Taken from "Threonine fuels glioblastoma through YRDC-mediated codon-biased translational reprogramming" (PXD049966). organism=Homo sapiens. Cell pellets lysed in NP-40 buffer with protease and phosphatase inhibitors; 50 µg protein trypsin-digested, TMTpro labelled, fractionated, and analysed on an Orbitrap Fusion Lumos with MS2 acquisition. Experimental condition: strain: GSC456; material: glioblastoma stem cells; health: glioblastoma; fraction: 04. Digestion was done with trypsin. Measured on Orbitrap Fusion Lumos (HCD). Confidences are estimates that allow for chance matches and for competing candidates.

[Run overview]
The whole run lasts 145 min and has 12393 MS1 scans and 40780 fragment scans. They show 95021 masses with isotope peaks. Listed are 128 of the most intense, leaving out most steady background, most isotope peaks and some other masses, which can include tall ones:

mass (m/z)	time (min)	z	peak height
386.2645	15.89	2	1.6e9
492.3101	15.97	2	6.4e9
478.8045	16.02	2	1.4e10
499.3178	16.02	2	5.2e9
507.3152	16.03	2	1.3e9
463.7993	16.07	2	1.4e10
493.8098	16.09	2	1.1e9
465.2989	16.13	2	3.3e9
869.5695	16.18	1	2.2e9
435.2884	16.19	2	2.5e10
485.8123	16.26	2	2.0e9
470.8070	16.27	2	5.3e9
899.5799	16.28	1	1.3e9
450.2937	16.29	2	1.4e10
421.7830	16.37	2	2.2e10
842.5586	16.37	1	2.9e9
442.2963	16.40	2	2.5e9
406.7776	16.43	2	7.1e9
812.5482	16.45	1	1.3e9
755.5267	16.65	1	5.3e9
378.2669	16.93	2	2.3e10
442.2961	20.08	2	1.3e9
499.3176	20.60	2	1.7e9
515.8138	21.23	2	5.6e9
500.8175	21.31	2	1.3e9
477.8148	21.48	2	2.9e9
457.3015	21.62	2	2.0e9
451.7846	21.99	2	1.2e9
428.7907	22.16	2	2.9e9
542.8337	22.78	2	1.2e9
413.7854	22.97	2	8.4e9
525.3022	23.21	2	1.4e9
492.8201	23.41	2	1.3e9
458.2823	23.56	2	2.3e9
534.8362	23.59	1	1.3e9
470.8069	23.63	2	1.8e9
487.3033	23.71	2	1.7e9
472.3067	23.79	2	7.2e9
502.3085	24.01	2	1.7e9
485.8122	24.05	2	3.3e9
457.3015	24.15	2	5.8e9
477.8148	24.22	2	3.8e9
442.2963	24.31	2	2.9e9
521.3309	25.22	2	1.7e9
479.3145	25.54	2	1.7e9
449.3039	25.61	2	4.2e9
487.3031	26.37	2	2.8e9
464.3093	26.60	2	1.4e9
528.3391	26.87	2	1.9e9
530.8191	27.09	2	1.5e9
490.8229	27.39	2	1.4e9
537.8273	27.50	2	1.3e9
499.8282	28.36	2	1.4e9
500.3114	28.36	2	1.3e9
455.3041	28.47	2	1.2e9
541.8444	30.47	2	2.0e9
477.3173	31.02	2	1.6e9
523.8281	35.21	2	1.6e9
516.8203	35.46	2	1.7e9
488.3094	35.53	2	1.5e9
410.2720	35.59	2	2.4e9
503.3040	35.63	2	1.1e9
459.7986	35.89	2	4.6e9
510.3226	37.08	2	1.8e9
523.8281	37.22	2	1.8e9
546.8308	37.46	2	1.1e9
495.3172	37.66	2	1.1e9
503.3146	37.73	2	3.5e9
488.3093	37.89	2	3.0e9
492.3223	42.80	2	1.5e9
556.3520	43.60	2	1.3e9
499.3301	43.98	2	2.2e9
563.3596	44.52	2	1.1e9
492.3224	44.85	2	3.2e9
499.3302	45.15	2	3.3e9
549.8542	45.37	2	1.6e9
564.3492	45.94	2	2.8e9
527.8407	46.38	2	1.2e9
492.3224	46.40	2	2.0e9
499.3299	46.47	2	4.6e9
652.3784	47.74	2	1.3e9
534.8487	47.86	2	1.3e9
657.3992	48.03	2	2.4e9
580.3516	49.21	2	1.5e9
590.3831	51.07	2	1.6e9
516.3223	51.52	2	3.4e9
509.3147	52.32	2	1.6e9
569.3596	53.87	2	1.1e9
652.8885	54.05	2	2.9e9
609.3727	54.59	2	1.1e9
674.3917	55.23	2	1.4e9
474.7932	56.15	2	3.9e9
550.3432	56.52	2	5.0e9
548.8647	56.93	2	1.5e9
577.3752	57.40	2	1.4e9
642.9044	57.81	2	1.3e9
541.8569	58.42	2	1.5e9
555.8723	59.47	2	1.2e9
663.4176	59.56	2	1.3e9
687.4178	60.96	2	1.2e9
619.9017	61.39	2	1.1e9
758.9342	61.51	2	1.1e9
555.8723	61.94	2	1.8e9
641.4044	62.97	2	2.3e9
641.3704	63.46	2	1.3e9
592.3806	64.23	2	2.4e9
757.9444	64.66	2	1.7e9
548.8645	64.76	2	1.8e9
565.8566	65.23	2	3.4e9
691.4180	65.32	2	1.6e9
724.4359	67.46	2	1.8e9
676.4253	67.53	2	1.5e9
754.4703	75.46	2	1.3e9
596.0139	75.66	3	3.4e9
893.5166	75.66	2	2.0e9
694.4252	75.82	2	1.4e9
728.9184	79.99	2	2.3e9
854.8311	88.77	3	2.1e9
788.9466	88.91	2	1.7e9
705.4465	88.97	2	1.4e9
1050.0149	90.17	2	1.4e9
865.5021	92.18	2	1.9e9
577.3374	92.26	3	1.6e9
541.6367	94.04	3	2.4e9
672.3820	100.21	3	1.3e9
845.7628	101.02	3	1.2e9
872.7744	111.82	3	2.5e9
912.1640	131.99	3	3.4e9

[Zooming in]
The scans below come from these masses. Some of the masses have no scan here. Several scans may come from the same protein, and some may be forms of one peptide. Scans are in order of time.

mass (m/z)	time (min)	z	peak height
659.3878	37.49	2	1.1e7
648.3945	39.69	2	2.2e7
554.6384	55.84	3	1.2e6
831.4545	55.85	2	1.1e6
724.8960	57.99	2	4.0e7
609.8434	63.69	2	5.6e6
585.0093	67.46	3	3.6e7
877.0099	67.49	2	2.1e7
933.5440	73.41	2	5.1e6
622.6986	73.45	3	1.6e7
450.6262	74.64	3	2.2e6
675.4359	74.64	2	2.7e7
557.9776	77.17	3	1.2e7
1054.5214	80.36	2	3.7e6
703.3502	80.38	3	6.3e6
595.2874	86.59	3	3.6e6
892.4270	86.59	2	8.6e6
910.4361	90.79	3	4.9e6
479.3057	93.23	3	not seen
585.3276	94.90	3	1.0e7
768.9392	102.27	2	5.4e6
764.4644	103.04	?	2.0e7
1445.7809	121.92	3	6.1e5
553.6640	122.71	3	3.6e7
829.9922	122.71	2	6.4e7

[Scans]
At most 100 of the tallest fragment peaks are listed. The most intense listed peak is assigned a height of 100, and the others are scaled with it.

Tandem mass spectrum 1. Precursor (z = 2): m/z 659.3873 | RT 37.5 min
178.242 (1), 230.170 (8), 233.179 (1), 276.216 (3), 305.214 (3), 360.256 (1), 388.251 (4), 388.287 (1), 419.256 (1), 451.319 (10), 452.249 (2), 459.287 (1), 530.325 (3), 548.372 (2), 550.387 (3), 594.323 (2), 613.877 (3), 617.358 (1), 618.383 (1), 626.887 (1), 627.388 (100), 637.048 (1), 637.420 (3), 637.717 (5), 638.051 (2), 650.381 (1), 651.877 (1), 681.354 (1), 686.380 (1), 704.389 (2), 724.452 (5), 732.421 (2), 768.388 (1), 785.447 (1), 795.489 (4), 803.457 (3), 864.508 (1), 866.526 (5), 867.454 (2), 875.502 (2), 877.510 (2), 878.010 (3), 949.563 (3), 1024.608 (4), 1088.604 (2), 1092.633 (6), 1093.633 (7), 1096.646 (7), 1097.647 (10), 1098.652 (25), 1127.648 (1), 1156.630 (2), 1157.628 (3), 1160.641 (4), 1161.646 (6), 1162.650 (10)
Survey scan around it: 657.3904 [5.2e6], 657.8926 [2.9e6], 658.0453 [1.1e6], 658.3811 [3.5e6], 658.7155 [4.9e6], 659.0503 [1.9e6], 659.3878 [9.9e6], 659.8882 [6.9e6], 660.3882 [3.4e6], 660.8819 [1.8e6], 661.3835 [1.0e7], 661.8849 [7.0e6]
Best candidate: [+304.2071]-M[+15.9949]AASSVK[+304.2071]
Chance of being right: 0.90
Next best: none
Protein: Myb-binding protein 1A (MYBBP1A, Q9BQG0)
Peak identities:
  305.214 tag ion
  451.319 y1
  452.249 b1
  459.287 b2-CH4SO
  530.325 b3-CH4SO
  550.387 y2
  594.323 b3
  617.358 b4-CH4SO
  627.388 p-CH4SO++
  637.420 y3
  650.381 p-H2O++
  681.354 b4
  704.389 b5-CH4SO
  724.452 y4
  768.388 b5
  795.489 y5
  803.457 b6-CH4SO
  866.526 y6
  867.454 b6

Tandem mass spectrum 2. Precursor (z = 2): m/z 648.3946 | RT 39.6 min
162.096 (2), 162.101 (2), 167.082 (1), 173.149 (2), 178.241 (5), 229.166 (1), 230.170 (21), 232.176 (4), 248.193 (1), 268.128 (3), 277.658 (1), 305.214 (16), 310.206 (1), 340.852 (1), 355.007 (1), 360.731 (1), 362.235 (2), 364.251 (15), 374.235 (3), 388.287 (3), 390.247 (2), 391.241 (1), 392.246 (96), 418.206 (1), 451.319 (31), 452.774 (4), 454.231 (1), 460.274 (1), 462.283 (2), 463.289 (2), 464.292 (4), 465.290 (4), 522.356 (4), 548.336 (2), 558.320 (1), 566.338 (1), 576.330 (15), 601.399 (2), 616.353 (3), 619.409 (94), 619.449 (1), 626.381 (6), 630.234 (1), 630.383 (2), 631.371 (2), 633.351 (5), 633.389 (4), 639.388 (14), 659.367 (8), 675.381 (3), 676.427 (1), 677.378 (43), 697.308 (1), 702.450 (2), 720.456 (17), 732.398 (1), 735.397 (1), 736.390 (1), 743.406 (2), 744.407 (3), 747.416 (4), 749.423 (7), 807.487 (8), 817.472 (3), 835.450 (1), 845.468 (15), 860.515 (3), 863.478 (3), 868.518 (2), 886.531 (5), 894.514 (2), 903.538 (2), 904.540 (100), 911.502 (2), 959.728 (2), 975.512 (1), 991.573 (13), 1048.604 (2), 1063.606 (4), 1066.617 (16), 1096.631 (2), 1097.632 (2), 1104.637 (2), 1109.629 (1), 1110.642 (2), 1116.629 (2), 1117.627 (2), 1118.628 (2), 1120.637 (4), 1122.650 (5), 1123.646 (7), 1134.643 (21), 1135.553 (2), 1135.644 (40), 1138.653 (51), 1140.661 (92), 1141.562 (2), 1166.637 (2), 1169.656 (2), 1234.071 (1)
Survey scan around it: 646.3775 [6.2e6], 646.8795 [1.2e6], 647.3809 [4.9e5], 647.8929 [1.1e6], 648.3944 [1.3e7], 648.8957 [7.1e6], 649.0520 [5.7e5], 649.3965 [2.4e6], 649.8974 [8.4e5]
Best candidate: [+304.2071]-SPSTPAK[+304.2071]
Chance of being right: 0.99
Next best: none
Protein: Myb-binding protein 1A (MYBBP1A, Q9BQG0)
Peak identities:
  305.214 tag ion
  360.731 y4++
  364.251 a1
  392.246 b1
  451.319 y1
  452.774 y6++
  454.231 internal-PSTPA
  522.356 y2
  548.336 a3
  558.320 b3-H2O
  576.330 b3
  601.399 y3-H2O
  619.409 y3
  639.388 p-H2O++
  659.367 b4-H2O
  677.378 b4
  702.450 y4-H2O
  720.456 y4
  807.487 y5
  817.472 a6
  845.468 b6
  886.531 y6-H2O
  904.540 y6

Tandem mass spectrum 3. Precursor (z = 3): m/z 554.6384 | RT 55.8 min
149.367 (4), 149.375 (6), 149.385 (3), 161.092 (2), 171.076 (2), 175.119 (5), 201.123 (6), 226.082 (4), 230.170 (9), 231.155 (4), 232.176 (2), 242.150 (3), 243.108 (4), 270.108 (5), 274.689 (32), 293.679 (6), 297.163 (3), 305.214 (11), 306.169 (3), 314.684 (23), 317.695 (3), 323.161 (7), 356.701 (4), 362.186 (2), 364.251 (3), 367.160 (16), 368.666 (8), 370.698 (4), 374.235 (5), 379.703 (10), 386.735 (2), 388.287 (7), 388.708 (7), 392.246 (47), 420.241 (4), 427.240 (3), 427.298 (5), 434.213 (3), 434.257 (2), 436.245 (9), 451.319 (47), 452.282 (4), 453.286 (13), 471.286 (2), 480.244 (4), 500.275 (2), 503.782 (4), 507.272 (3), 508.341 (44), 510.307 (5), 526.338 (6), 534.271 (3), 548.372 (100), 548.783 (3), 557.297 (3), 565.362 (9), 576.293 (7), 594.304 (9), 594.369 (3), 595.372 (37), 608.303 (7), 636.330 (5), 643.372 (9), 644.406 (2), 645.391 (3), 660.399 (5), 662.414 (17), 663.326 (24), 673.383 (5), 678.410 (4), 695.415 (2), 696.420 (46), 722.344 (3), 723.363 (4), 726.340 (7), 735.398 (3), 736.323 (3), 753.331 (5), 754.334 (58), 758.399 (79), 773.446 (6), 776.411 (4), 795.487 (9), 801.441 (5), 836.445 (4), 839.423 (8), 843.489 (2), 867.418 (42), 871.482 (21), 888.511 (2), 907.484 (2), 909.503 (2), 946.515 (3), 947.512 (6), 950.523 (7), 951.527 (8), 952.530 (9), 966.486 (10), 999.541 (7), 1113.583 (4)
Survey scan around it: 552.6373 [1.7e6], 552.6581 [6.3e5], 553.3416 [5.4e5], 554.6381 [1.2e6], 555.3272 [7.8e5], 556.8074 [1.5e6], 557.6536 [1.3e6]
Best candidate: [+304.2071]-DSSC[+57.0215]IVTSGK[+304.2071]
Chance of being right: 0.99
Next best: none
Protein: Echinoderm microtubule-associated protein-like 3 (EML3, Q32P44)
Peak identities:
  305.214 tag ion
  392.246 a1
  420.241 b1
  451.319 y1
  507.272 b2
  508.341 y2
  576.293 b3-H2O
  594.304 b3
  595.372 y3
  678.410 y4-H2O
  696.420 y4
  726.340 a4
  736.323 b4-H2O
  754.334 b4
  795.487 y5
  839.423 a5
  867.418 b5
  966.486 b6

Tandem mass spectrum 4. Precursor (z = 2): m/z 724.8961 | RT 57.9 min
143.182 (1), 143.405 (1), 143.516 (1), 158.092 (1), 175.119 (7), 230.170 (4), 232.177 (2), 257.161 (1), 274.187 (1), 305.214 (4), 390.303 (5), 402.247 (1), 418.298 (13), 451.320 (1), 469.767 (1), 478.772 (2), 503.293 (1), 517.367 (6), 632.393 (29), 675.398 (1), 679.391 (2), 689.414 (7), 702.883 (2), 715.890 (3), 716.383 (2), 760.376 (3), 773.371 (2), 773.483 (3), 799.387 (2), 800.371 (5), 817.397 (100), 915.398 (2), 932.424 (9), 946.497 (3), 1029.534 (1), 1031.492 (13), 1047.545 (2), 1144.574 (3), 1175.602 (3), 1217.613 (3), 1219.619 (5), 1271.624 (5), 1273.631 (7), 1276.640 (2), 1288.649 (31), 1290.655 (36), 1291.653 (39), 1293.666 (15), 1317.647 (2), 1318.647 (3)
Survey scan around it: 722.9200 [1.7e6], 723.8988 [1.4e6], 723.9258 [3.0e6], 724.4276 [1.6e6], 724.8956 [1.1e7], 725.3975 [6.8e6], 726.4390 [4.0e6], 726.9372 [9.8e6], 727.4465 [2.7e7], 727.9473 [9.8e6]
Best candidate: [+304.2071]-LVDGPC[+57.0215]TQVR
Chance of being right: 0.99
Next best: none
Protein: Large ribosomal subunit protein eL14 (RPL14, P50914)
Peak identities:
  158.092 y1-NH3
  175.119 y1
  257.161 y2-NH3
  274.187 y2
  305.214 tag ion
  390.303 a1
  402.247 y3
  418.298 b1
  503.293 y4
  517.367 b2
  632.393 b3
  689.414 b4
  715.890 p-H2O++
  716.383 p-NH3++
  760.376 y6
  799.387 y7-H2O
  800.371 y7-NH3
  817.397 y7
  915.398 y8-NH3
  932.424 y8
  946.497 b6
  1029.534 b7-H2O
  1031.492 y9
  1047.545 b7
  1175.602 b8

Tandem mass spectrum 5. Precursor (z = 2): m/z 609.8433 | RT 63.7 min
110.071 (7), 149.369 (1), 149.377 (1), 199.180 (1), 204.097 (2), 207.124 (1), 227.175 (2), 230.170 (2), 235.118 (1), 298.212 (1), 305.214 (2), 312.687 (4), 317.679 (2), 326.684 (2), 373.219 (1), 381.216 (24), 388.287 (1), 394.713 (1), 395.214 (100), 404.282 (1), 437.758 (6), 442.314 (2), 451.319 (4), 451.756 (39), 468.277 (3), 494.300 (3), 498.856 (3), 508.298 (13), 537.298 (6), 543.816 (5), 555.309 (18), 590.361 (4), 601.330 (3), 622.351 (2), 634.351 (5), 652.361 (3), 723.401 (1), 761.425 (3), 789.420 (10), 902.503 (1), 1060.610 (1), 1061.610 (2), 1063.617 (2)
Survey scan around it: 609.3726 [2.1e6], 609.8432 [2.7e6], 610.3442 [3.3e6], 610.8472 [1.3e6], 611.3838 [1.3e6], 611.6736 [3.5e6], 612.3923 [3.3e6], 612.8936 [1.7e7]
Best candidate: [+304.2071]-YSPHLLAN
Chance of being right: 0.99
Next best: none
Protein: Adenosine deaminase (ADA, P00813)
Peak identities:
  110.071 immonium H
  199.180 internal-LL-CO
  204.097 y2
  207.124 internal-PH-CO
  227.175 internal-LL
  235.118 internal-PH
  298.212 internal-LLA
  305.214 tag ion
  395.214 b4++
  451.756 b5++
  468.277 b1
  508.298 b6++
  537.298 b2-H2O
  543.816 b7++
  555.309 b2
  601.330 p-NH3++
  634.351 b3-H2O
  652.361 b3
  761.425 a4
  789.420 b4
  902.503 b5

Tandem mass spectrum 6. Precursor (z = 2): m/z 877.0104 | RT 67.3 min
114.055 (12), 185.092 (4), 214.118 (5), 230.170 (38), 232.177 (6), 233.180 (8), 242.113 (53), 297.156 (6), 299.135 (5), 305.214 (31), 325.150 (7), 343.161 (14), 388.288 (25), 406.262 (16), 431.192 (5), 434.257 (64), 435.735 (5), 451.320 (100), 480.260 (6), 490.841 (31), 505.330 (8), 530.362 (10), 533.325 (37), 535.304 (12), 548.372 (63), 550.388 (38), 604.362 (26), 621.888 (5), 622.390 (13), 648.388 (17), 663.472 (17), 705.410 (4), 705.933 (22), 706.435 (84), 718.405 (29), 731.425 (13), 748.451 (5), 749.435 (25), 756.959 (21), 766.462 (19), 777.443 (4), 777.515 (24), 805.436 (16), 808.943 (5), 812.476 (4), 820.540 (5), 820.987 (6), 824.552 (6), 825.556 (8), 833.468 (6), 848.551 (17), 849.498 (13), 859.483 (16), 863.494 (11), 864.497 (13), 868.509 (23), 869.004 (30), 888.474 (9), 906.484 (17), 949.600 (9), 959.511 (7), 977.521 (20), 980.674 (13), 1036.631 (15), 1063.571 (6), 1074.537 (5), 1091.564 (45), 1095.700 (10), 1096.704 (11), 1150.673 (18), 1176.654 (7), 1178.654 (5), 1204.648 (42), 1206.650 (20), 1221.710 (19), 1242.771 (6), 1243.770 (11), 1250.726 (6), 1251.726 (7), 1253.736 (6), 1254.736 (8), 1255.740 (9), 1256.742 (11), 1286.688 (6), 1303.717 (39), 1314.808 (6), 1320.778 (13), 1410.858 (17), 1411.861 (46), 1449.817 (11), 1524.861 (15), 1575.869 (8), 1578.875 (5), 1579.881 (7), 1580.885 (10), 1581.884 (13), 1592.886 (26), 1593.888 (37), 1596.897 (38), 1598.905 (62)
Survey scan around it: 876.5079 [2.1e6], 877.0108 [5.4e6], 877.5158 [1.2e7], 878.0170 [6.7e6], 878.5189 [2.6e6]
Best candidate: [+42.0106]-AQTPAFDK[+304.2071]PK[+304.2071]
Chance of being right: 0.99
Next best: none
Protein: Adenosine deaminase (ADA, P00813)
Peak identities:
  114.055 b1
  214.118 a2
  242.113 b2
  305.214 tag ion
  325.150 b3-H2O
  343.161 b3
  451.320 y1
  530.362 y2-H2O
  548.372 y2
  621.888 y5++
  705.933 y7++
  980.674 y3
  1095.700 y4
  1096.704 y4 iso1
  1242.771 y5
  1410.858 y7
Likely also present: [+304.2071]-EVANSTANLVK[+304.2071]/2 at m/z 877.52, with b2 533.325, y2 550.388, b3 604.362, y3 663.472, b4 718.405, y4 777.515, b5 805.436, y5 848.551, b6 906.484, y6 949.600, b7 977.521, y7 1036.631, b8 1091.564, y8 1150.673, b9 1204.648, y9 1221.710, b10 1303.717, y10 1320.778

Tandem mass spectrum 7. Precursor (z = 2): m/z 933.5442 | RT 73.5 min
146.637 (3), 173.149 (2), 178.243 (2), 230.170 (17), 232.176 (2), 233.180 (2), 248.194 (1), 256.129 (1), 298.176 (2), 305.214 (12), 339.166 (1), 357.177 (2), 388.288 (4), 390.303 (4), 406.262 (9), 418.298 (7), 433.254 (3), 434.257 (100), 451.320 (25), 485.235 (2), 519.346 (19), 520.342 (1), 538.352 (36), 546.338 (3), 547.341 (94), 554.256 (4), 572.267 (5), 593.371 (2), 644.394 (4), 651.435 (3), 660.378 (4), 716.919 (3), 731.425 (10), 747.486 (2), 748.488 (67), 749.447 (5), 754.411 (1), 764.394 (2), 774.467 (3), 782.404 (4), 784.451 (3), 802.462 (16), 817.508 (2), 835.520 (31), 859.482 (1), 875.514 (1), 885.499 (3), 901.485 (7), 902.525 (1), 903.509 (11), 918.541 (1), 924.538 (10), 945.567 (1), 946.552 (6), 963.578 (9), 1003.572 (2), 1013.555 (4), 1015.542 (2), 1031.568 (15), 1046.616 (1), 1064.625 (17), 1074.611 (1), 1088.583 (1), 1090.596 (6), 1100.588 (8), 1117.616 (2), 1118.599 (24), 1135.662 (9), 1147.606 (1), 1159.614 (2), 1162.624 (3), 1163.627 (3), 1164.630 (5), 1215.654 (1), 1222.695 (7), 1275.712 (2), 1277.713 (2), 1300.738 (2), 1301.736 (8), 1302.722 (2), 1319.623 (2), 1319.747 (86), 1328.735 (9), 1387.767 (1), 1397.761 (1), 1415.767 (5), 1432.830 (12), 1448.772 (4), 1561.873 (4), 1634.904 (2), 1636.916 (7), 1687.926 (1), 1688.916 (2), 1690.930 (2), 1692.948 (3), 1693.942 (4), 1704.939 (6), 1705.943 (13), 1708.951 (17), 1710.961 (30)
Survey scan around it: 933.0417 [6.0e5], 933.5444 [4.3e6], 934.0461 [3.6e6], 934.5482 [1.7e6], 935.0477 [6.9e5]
Best candidate: [+304.2071]-EIPSATQSPISK[+304.2071]
Chance of being right: 0.99
Next best: none
Protein: Myb-binding protein 1A (MYBBP1A, Q9BQG0)
Peak identities:
  256.129 internal-PSA
  298.176 internal-IPS
  305.214 tag ion
  357.177 internal-PSAT
  406.262 a1
  434.257 b1
  451.320 y1
  485.235 internal-PSATQ
  519.346 a2
  520.342 y2-H2O
  538.352 y2
  547.341 b2
  572.267 internal-PSATQS
  644.394 b3
  651.435 y3
  660.378 y10++
  716.919 y11++
  731.425 b4
  748.488 y4
  774.467 a5
  784.451 b5-H2O
  802.462 b5
  817.508 y5-H2O
  835.520 y5
  875.514 a6
  885.499 b6-H2O
  903.509 b6
  924.538 p-H2O++
  945.567 y6-H2O
  946.552 y6-NH3
  963.578 y6
  1003.572 a7
  1013.555 b7-H2O
  1031.568 b7
  1046.616 y7-H2O
  1064.625 y7
  1100.588 b8-H2O
  1118.599 b8
  1135.662 y8
  1215.654 b9
  1222.695 y9
  1300.738 a10
  1301.736 y10-H2O
  1302.722 y10-NH3
  1319.747 y10
  1328.735 b10
  1387.767 a11
  1397.761 b11-H2O
  1415.767 b11
  1432.830 y11

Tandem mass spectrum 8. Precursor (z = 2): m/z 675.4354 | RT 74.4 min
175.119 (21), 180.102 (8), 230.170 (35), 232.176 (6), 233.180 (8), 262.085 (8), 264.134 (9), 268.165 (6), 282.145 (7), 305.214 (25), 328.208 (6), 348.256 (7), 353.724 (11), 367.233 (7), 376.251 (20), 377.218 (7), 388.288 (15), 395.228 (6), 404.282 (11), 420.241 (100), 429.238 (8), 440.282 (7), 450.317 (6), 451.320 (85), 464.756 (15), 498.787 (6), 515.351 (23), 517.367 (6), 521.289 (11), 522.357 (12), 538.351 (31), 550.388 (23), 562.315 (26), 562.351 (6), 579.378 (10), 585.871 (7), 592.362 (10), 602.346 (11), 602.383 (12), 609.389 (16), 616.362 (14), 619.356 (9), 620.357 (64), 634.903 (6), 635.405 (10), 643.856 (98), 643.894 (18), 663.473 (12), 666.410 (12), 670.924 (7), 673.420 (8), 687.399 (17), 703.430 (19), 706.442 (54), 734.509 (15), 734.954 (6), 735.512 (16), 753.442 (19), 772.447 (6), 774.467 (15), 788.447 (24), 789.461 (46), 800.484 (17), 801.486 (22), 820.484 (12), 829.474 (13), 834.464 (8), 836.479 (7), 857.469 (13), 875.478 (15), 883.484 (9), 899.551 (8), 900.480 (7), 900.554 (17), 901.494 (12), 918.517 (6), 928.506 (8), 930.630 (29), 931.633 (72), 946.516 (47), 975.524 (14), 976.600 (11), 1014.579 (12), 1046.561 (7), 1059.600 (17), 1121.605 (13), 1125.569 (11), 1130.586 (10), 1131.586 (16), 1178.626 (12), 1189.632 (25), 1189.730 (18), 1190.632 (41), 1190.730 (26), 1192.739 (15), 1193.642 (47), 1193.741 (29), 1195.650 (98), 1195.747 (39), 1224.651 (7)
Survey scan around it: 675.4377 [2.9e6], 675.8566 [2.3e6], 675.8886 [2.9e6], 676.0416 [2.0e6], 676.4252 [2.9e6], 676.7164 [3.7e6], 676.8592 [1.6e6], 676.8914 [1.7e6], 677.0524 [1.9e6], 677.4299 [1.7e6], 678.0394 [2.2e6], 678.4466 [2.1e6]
Best candidate: [+304.2071]-DPVAIVK[+304.2071]
Chance of being right: 0.98
Next best: none
Protein: Large ribosomal subunit protein uL13m (MRPL13, Q9BYD1)
Peak identities:
  305.214 tag ion
  420.241 b1
  451.320 y1
  550.388 y2
  616.362 b3
  663.473 y3
  687.399 b4
  734.509 y4
  800.484 b5
  899.551 b6
  930.630 y6
Likely also present: [+304.2071]-AGEPLGVTFR/2 at m/z 675.89, with y1 175.119, b3 562.315, b5 772.447, y7 789.461, b6 829.474, y9 975.524

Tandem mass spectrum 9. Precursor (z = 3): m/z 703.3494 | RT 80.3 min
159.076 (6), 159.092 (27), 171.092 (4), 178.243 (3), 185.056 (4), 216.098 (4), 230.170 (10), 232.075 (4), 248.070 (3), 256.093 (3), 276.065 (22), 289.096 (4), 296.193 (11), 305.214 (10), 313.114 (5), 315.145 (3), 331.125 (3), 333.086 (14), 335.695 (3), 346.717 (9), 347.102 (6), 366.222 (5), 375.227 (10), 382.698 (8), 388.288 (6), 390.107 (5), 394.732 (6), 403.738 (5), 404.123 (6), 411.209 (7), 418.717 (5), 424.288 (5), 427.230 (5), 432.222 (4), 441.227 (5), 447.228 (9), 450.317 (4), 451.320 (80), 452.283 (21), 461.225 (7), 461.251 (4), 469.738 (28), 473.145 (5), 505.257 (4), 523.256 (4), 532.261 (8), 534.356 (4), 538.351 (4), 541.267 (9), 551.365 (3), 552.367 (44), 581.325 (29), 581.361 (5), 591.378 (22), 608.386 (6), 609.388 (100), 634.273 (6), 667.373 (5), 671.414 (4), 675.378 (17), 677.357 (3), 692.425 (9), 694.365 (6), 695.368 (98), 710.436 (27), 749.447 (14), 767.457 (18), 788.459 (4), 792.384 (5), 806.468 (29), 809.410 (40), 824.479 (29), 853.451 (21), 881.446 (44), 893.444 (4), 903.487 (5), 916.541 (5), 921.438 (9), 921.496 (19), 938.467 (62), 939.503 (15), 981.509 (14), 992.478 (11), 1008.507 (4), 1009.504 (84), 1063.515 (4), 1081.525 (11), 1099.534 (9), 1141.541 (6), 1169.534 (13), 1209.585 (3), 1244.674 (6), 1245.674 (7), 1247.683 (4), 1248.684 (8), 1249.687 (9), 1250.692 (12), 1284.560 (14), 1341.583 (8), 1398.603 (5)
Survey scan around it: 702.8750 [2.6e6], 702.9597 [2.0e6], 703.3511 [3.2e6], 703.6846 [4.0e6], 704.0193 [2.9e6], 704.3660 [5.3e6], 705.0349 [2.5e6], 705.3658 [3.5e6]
Best candidate: [+304.2071]-FENWGAC[+57.0215]DGGTGTK[+304.2071]
Chance of being right: 0.99
Next best: none
Protein: Midkine (MDK, P21741)
Peak identities:
  159.076 internal-GT
  159.092 immonium W
  216.098 internal-GGT
  232.075 internal-AC[+57.0215]
  248.070 internal-C[+57.0215]D-CO
  276.065 internal-C[+57.0215]D
  289.096 internal-GAC[+57.0215]
  296.193 y3-H2O++
  305.214 tag ion
  315.145 internal-WGA
  331.125 internal-DGGT
  333.086 internal-C[+57.0215]DG
  346.717 y4-H2O++
  347.102 internal-AC[+57.0215]D
  375.227 y5-H2O++
  390.107 internal-C[+57.0215]DGG
  403.738 y6-H2O++
  404.123 internal-GAC[+57.0215]D
  424.288 a1
  451.320 y1
  452.283 b1
  461.251 y7-H2O++
  534.356 y2-H2O
  541.267 y8-H2O++
  552.367 y2
  581.325 b2
  591.378 y3-H2O
  609.388 y3
  667.373 a3
  677.357 b3-H2O
  692.425 y4-H2O
  695.368 b3
  710.436 y4
  749.447 y5-H2O
  767.457 y5
  806.468 y6-H2O
  824.479 y6
  853.451 a4
  881.446 b4
  921.438 b5-NH3
  921.496 y7-H2O
  938.467 b5
  939.503 y7
  981.509 a6
  992.478 b6-NH3
  1009.504 b6
  1081.525 y8-H2O
  1099.534 y8
  1141.541 a7
  1169.534 b7
  1209.585 y10-H2O
  1284.560 b8
  1341.583 b9
  1398.603 b10

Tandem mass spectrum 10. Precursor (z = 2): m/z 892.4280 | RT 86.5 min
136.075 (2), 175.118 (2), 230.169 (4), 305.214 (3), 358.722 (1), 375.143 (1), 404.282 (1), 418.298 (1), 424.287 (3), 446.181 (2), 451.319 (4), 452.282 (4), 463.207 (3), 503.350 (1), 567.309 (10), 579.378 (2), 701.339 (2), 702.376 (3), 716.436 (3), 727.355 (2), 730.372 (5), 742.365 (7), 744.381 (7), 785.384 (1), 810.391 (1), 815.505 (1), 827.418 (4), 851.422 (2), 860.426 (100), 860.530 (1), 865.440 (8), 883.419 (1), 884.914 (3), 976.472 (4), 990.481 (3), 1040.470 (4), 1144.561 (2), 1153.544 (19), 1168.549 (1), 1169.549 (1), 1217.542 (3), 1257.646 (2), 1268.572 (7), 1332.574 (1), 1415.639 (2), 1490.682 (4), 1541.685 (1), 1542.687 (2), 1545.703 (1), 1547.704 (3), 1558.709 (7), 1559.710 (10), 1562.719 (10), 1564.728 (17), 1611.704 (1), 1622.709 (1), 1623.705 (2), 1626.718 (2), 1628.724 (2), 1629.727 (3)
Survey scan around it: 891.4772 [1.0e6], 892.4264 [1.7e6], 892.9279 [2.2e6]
Best candidate: [+304.2071]-FDYYM[+15.9949]PAIAGC[+57.0215]R
Chance of being right: 0.99
Next best: none
Protein: Adenosine deaminase (ADA, P00813)
Peak identities:
  136.075 immonium Y
  175.118 y1
  305.214 tag ion
  375.143 y3-NH3
  424.287 a1
  446.181 y4-NH3
  452.282 b1
  463.207 y4
  567.309 b2
  702.376 a3
  727.355 y7-NH3
  730.372 b3
  744.381 y7
  827.418 y8-CH4SO
  860.426 p-CH4SO++
  883.419 p-H2O++
  976.472 b5-CH4SO
  990.481 y9-CH4SO
  1040.470 b5
  1144.561 b7-CH4SO
  1153.544 y10-CH4SO
  1217.542 y10
  1257.646 b8-CH4SO
  1268.572 y11-CH4SO
  1332.574 y11

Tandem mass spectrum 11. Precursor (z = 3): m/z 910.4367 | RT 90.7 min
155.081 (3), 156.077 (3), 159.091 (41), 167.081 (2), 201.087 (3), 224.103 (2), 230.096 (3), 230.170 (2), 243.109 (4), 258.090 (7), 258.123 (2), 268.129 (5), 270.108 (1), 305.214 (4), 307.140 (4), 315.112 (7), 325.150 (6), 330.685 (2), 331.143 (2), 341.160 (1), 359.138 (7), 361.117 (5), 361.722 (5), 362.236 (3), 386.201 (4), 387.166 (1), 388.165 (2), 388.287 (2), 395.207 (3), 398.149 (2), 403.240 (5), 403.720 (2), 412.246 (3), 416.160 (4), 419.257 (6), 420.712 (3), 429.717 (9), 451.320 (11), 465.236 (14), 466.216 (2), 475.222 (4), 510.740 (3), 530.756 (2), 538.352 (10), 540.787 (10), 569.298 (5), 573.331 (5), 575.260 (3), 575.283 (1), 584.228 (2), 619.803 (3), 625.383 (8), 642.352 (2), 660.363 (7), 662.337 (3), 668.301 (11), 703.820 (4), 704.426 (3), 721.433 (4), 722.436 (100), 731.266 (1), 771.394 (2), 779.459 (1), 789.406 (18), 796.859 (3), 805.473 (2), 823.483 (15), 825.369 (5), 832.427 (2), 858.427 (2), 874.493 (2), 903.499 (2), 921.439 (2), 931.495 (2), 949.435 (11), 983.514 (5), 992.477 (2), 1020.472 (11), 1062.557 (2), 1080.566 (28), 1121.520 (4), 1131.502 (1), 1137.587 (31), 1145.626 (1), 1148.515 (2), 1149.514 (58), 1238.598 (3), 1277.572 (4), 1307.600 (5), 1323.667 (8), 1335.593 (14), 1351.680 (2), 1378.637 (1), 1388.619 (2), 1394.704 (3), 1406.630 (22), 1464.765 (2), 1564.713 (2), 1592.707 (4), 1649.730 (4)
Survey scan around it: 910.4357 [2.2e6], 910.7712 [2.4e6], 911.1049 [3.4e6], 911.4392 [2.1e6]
Best candidate: [+304.2071]-GGPGSEC[+57.0215]AEWAWGPC[+57.0215]TPSSK[+304.2071]
Chance of being right: 0.99
Next best: none
Protein: Midkine (MDK, P21741)
Peak identities:
  155.081 internal-GP
  159.091 immonium W
  201.087 internal-AE
  230.096 internal-PC[+57.0215]-CO
  258.090 internal-PC[+57.0215]
  258.123 internal-WA
  305.214 tag ion
  315.112 internal-GPC[+57.0215]
  341.160 internal-WGP
  359.138 internal-PC[+57.0215]T
  361.117 internal-EC[+57.0215]A
  361.722 y4++
  362.236 b1
  387.166 internal-AEW
  403.240 y5-H2O++
  412.246 y5++
  416.160 internal-GPC[+57.0215]T
  419.257 b2
  451.320 y1
  538.352 y2
  540.787 y7++
  569.298 y8++
  573.331 b4
  625.383 y3
  642.352 b5-H2O
  660.363 b5
  662.337 y9++
  704.426 y4-H2O
  722.436 y4
  771.394 b6-H2O
  789.406 b6
  805.473 y5-H2O
  823.483 y5
  921.439 a7
  949.435 b7
  983.514 y6
  992.477 a8
  1020.472 b8
  1062.557 y7-H2O
  1080.566 y7
  1121.520 a9
  1131.502 b9-H2O
  1137.587 y8
  1149.514 b9
  1307.600 a10
  1323.667 y9
  1335.593 b10
  1378.637 a11
  1388.619 b11-H2O
  1394.704 y10
  1406.630 b11
  1564.713 a12
  1592.707 b12
  1649.730 b13

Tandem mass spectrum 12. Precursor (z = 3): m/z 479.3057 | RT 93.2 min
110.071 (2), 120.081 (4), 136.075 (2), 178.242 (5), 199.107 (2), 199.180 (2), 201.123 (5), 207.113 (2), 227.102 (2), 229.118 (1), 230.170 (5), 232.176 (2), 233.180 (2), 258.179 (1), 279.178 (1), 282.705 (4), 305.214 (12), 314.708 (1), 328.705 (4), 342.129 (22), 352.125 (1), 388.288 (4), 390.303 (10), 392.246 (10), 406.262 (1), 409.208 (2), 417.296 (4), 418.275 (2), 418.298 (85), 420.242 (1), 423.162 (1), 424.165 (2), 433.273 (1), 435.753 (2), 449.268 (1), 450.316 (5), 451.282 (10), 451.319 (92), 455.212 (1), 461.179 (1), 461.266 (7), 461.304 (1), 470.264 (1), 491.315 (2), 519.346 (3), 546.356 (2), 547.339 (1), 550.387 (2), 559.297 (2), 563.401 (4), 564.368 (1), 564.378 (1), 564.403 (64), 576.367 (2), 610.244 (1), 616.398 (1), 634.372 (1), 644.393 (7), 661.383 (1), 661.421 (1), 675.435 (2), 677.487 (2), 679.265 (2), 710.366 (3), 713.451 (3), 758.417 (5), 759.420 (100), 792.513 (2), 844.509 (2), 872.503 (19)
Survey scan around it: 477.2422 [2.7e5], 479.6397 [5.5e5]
Best candidate: [+304.2071]-IPEDILK[+304.2071]
Chance of being right: 0.90
Next best: none
Protein: Large ribosomal subunit protein uL13m (MRPL13, Q9BYD1) (or a close relative)
Peak identities:
  199.107 internal-PE-CO
  201.123 internal-DI-CO
  227.102 internal-PE
  229.118 internal-DI
  282.705 y2++
  305.214 tag ion
  342.129 internal-PED
  390.303 a1
  418.298 b1
  451.319 y1
  455.212 internal-PEDI
  564.403 y2
  616.398 a3
  644.393 b3
  677.487 y3
  759.420 b4
  792.513 y4
  844.509 a5
  872.503 b5

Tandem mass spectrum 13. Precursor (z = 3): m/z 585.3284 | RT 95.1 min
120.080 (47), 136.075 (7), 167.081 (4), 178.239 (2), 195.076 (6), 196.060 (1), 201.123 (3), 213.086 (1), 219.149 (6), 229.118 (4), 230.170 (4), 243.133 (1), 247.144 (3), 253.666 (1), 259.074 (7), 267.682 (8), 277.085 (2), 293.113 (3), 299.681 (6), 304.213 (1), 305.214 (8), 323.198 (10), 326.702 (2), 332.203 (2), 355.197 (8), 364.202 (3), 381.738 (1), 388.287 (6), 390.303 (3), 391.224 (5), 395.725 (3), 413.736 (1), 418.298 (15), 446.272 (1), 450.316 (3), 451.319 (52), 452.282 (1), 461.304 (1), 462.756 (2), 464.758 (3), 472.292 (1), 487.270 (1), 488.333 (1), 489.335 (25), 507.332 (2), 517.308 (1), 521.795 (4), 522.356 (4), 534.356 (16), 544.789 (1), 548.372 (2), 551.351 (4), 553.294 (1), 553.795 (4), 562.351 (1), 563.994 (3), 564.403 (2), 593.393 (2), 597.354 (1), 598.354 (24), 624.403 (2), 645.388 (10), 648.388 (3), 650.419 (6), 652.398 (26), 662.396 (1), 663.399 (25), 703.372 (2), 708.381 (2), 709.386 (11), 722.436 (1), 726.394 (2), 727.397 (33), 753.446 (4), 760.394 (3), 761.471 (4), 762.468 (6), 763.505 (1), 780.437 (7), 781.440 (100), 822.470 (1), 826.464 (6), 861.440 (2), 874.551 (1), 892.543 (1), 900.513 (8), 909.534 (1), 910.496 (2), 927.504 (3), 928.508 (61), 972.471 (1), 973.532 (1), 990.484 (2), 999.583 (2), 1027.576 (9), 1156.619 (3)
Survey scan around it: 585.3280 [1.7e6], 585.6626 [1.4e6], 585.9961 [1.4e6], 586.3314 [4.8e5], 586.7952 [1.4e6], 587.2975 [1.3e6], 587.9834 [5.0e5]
Best candidate: [+304.2071]-IAYEFVEM[+15.9949]K[+304.2071]
Chance of being right: 0.99
Next best: none
Protein: Adenosine deaminase (ADA, P00813)
Peak identities:
  120.080 immonium F
  136.075 immonium Y
  201.123 internal-VE-CO
  219.149 internal-FV-CO
  229.118 internal-VE
  247.144 internal-FV
  259.074 internal-EM[+15.9949]-H2O
  267.682 y2-CH4SO++
  277.085 internal-EM[+15.9949]
  293.113 internal-YE
  299.681 y2++
  305.214 tag ion
  332.203 y3-CH4SO++
  355.197 y3-H2O++
  364.202 y3++
  381.738 y4-CH4SO++
  390.303 a1
  413.736 y4++
  418.298 b1
  451.319 y1
  487.270 y5++
  489.335 b2
  534.356 y2-CH4SO
  563.994 p-CH4SO+++
  598.354 y2
  624.403 a3
  652.398 b3
  663.399 y3-CH4SO
  709.386 y3-H2O
  727.397 y3
  753.446 a4
  762.468 y4-CH4SO
  781.440 b4
  826.464 y4
  900.513 a5
  909.534 y5-CH4SO
  910.496 b5-H2O
  928.508 b5
  973.532 y5
  999.583 a6
  1027.576 b6
  1156.619 b7

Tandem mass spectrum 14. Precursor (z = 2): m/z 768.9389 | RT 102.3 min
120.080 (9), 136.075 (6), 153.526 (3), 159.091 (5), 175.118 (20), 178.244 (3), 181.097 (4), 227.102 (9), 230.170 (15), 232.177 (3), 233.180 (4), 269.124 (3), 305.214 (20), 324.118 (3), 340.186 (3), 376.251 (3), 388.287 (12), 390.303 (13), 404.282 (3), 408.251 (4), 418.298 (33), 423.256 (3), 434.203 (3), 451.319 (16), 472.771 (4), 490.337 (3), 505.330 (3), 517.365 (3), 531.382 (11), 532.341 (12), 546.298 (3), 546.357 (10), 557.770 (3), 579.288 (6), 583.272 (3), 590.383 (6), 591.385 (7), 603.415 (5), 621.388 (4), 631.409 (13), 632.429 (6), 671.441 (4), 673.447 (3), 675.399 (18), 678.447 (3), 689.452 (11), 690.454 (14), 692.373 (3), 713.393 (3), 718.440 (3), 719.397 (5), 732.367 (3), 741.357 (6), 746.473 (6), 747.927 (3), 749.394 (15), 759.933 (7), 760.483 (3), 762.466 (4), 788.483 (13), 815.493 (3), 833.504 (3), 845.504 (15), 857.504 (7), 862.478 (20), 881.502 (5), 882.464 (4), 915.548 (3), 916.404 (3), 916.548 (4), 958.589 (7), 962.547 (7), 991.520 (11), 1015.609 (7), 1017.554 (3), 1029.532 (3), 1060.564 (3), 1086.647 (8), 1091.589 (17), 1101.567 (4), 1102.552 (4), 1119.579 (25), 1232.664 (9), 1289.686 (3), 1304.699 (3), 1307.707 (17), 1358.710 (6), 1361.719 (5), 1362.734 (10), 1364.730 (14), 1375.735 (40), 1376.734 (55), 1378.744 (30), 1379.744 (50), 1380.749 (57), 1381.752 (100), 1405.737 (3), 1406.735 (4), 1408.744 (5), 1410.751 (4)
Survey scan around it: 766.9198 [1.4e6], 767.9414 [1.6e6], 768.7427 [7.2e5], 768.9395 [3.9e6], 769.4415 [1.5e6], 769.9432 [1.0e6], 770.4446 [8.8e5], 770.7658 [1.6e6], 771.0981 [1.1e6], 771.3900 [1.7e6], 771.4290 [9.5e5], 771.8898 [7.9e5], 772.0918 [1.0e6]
Best candidate: [+304.2071]-LQEIGLGAFER
Chance of being right: 0.99
Next best: none
Protein: Echinoderm microtubule-associated protein-like 3 (EML3, Q32P44)
Peak identities:
  120.080 immonium F
  175.118 y1
  305.214 tag ion
  390.303 a1
  418.298 b1
  434.203 y3-NH3
  546.357 b2
  579.288 y5
  675.399 b3
  692.373 y6
  732.367 y7-NH3
  749.394 y7
  759.933 p-H2O++
  760.483 a4
  788.483 b4
  845.504 b5
  862.478 y8
  958.589 b6
  991.520 y9
  1015.609 b7
  1086.647 b8
  1101.567 y10-H2O
  1102.552 y10-NH3
  1119.579 y10

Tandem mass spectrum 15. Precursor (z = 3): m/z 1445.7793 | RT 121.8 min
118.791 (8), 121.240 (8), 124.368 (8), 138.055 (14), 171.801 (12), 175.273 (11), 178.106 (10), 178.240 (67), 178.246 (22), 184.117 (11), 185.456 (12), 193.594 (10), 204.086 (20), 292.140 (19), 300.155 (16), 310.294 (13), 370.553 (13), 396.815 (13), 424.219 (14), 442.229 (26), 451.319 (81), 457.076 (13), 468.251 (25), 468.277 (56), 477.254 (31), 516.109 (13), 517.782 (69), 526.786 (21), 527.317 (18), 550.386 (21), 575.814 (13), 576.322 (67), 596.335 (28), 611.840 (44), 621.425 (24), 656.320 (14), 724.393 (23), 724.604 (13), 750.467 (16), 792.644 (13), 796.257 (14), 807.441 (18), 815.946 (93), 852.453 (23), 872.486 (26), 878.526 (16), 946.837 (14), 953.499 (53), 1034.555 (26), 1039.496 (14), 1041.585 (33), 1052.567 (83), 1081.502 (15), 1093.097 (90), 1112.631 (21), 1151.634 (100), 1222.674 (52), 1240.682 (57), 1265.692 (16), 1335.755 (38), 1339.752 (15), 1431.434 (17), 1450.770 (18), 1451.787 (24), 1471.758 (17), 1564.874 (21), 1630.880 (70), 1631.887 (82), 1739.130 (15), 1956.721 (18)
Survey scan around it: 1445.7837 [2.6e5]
Best candidate: [+304.2071]-YQQQTVVAIDLAGDETIPGSSLLPGHVQAYQEAVK[+304.2071] as its M+1 isotope
Chance of being right: 0.99
Next best: none
Protein: Adenosine deaminase (ADA, P00813)
Peak identities:
  292.140 internal-PGH
  300.155 internal-AID
  442.229 internal-PGSSL
  451.319 y1
  468.277 b1
  550.386 y2
  596.335 b2
  611.840 y8-H2O++
  621.425 y3
  724.393 b3
  750.467 y4
  815.946 y12++
  852.453 b4
  872.486 y13++
  878.526 y5
  953.499 b5
  1034.555 b6-H2O
  1041.585 y6
  1052.567 b6
  1093.097 y18++
  1112.631 y7
  1151.634 b7
  1222.674 b8
  1240.682 y8
  1335.755 b9
  1339.752 y9
  1630.880 y12
  1631.887 y12 iso1

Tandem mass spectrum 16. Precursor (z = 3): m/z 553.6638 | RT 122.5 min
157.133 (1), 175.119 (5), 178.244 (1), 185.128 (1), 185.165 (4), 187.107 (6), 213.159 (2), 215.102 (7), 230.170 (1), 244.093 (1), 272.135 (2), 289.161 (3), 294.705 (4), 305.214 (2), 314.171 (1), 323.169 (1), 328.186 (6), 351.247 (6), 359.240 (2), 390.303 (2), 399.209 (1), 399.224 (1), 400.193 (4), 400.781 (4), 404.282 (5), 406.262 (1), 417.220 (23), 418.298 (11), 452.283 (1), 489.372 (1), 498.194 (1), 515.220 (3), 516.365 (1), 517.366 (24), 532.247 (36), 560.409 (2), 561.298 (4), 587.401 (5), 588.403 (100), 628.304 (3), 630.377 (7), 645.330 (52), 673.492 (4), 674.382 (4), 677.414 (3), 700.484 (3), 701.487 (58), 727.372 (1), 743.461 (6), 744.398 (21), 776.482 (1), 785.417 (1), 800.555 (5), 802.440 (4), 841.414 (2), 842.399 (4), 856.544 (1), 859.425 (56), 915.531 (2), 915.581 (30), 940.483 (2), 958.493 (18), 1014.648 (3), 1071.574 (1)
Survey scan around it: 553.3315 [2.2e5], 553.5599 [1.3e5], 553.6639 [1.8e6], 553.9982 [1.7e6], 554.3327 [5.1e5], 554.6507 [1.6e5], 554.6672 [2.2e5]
Best candidate: [+304.2071]-LVAIVDVIDQNR
Chance of being right: 0.99
Next best: none
Protein: Large ribosomal subunit protein eL14 (RPL14, P50914)
Peak identities:
  157.133 internal-AI-CO
  175.119 y1
  185.128 internal-AI
  185.165 internal-IV-CO
  187.107 internal-VD-CO
  213.159 internal-IV
  215.102 internal-VD
  244.093 internal-DQ
  272.135 y2-NH3
  289.161 y2
  305.214 tag ion
  314.171 internal-VDV
  323.169 y5++
  328.186 internal-IVD
  390.303 a1
  399.209 y3-H2O
  399.224 internal-AIVD
  400.193 y3-NH3
  417.220 y3
  418.298 b1
  489.372 a2
  515.220 y4-NH3
  517.366 b2
  532.247 y4
  560.409 a3
  588.403 b3
  628.304 y5-NH3
  645.330 y5
  673.492 a4
  701.487 b4
  727.372 y6-NH3
  744.398 y6
  800.555 b5
  841.414 y7-H2O
  842.399 y7-NH3
  859.425 y7
  915.581 b6
  940.483 y8-H2O
  958.493 y8
  1014.648 b7
  1071.574 y9

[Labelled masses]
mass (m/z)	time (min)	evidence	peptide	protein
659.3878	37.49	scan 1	[+304.2071]-M[+15.9949]AASSVK[+304.2071]	MYBBP1A
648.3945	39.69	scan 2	[+304.2071]-SPSTPAK[+304.2071]	MYBBP1A
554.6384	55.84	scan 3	[+304.2071]-DSSC[+57.0215]IVTSGK[+304.2071]	EML3
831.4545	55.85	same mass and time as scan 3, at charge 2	[+304.2071]-DSSC[+57.0215]IVTSGK[+304.2071]	EML3
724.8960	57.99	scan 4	[+304.2071]-LVDGPC[+57.0215]TQVR	RPL14
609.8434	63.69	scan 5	[+304.2071]-YSPHLLAN	ADA
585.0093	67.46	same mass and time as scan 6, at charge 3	[+42.0106]-AQTPAFDK[+304.2071]PK[+304.2071]	ADA
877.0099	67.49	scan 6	[+42.0106]-AQTPAFDK[+304.2071]PK[+304.2071]	ADA
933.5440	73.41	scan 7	[+304.2071]-EIPSATQSPISK[+304.2071]	MYBBP1A
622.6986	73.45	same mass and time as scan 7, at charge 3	[+304.2071]-EIPSATQSPISK[+304.2071]	MYBBP1A
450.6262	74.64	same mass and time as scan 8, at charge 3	[+304.2071]-DPVAIVK[+304.2071]	MRPL13
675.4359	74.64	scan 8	[+304.2071]-DPVAIVK[+304.2071]	MRPL13
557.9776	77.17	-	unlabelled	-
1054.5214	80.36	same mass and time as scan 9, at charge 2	[+304.2071]-FENWGAC[+57.0215]DGGTGTK[+304.2071]	MDK
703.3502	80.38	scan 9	[+304.2071]-FENWGAC[+57.0215]DGGTGTK[+304.2071]	MDK
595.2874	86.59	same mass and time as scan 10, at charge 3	[+304.2071]-FDYYM[+15.9949]PAIAGC[+57.0215]R	ADA
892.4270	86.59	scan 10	[+304.2071]-FDYYM[+15.9949]PAIAGC[+57.0215]R	ADA
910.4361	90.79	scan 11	[+304.2071]-GGPGSEC[+57.0215]AEWAWGPC[+57.0215]TPSSK[+304.2071]	MDK
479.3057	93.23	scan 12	[+304.2071]-IPEDILK[+304.2071]	MRPL13 (or a close relative)
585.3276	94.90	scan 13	[+304.2071]-IAYEFVEM[+15.9949]K[+304.2071]	ADA
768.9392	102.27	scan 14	[+304.2071]-LQEIGLGAFER	EML3
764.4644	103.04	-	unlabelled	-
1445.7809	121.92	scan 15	[+304.2071]-YQQQTVVAIDLAGDETIPGSSLLPGHVQAYQEAVK[+304.2071] as its M+1 isotope	ADA
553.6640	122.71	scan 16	[+304.2071]-LVAIVDVIDQNR	RPL14
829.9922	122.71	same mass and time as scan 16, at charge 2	[+304.2071]-LVAIVDVIDQNR	RPL14

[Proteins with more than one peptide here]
- Scans 1, 2 and 7: 3 peptides of Myb-binding protein 1A (MYBBP1A, Q9BQG0). These scans cover residues 253-259, 1156-1167 and 1241-1247 of its 1328 residues.
- Scans 3 and 14: 2 peptides of Echinoderm microtubule-associated protein-like 3 (EML3, Q32P44). These scans cover residues 350-360 and 417-426 of its 896 residues.
- Scans 4 and 16: 2 peptides of Large ribosomal subunit protein eL14 (RPL14, P50914). These scans cover residues 24-35 and 37-46 of its 215 residues.
- Scans 5, 6, 10, 13 and 15: 5 peptides of Adenosine deaminase (ADA, P00813). These scans cover residues 2-11, 65-76, 82-90, 102-109 and 172-206 of its 363 residues.
- Scans 8 and 12: 2 peptides of Large ribosomal subunit protein uL13m (MRPL13, Q9BYD1). These scans cover residues 99-105 and 133-139 of its 178 residues. 1 of the peptides could also come from a close relative.
- Scans 9 and 11: 2 peptides of Midkine (MDK, P21741). These scans cover residues 31-50 and 88-101 of its 143 residues.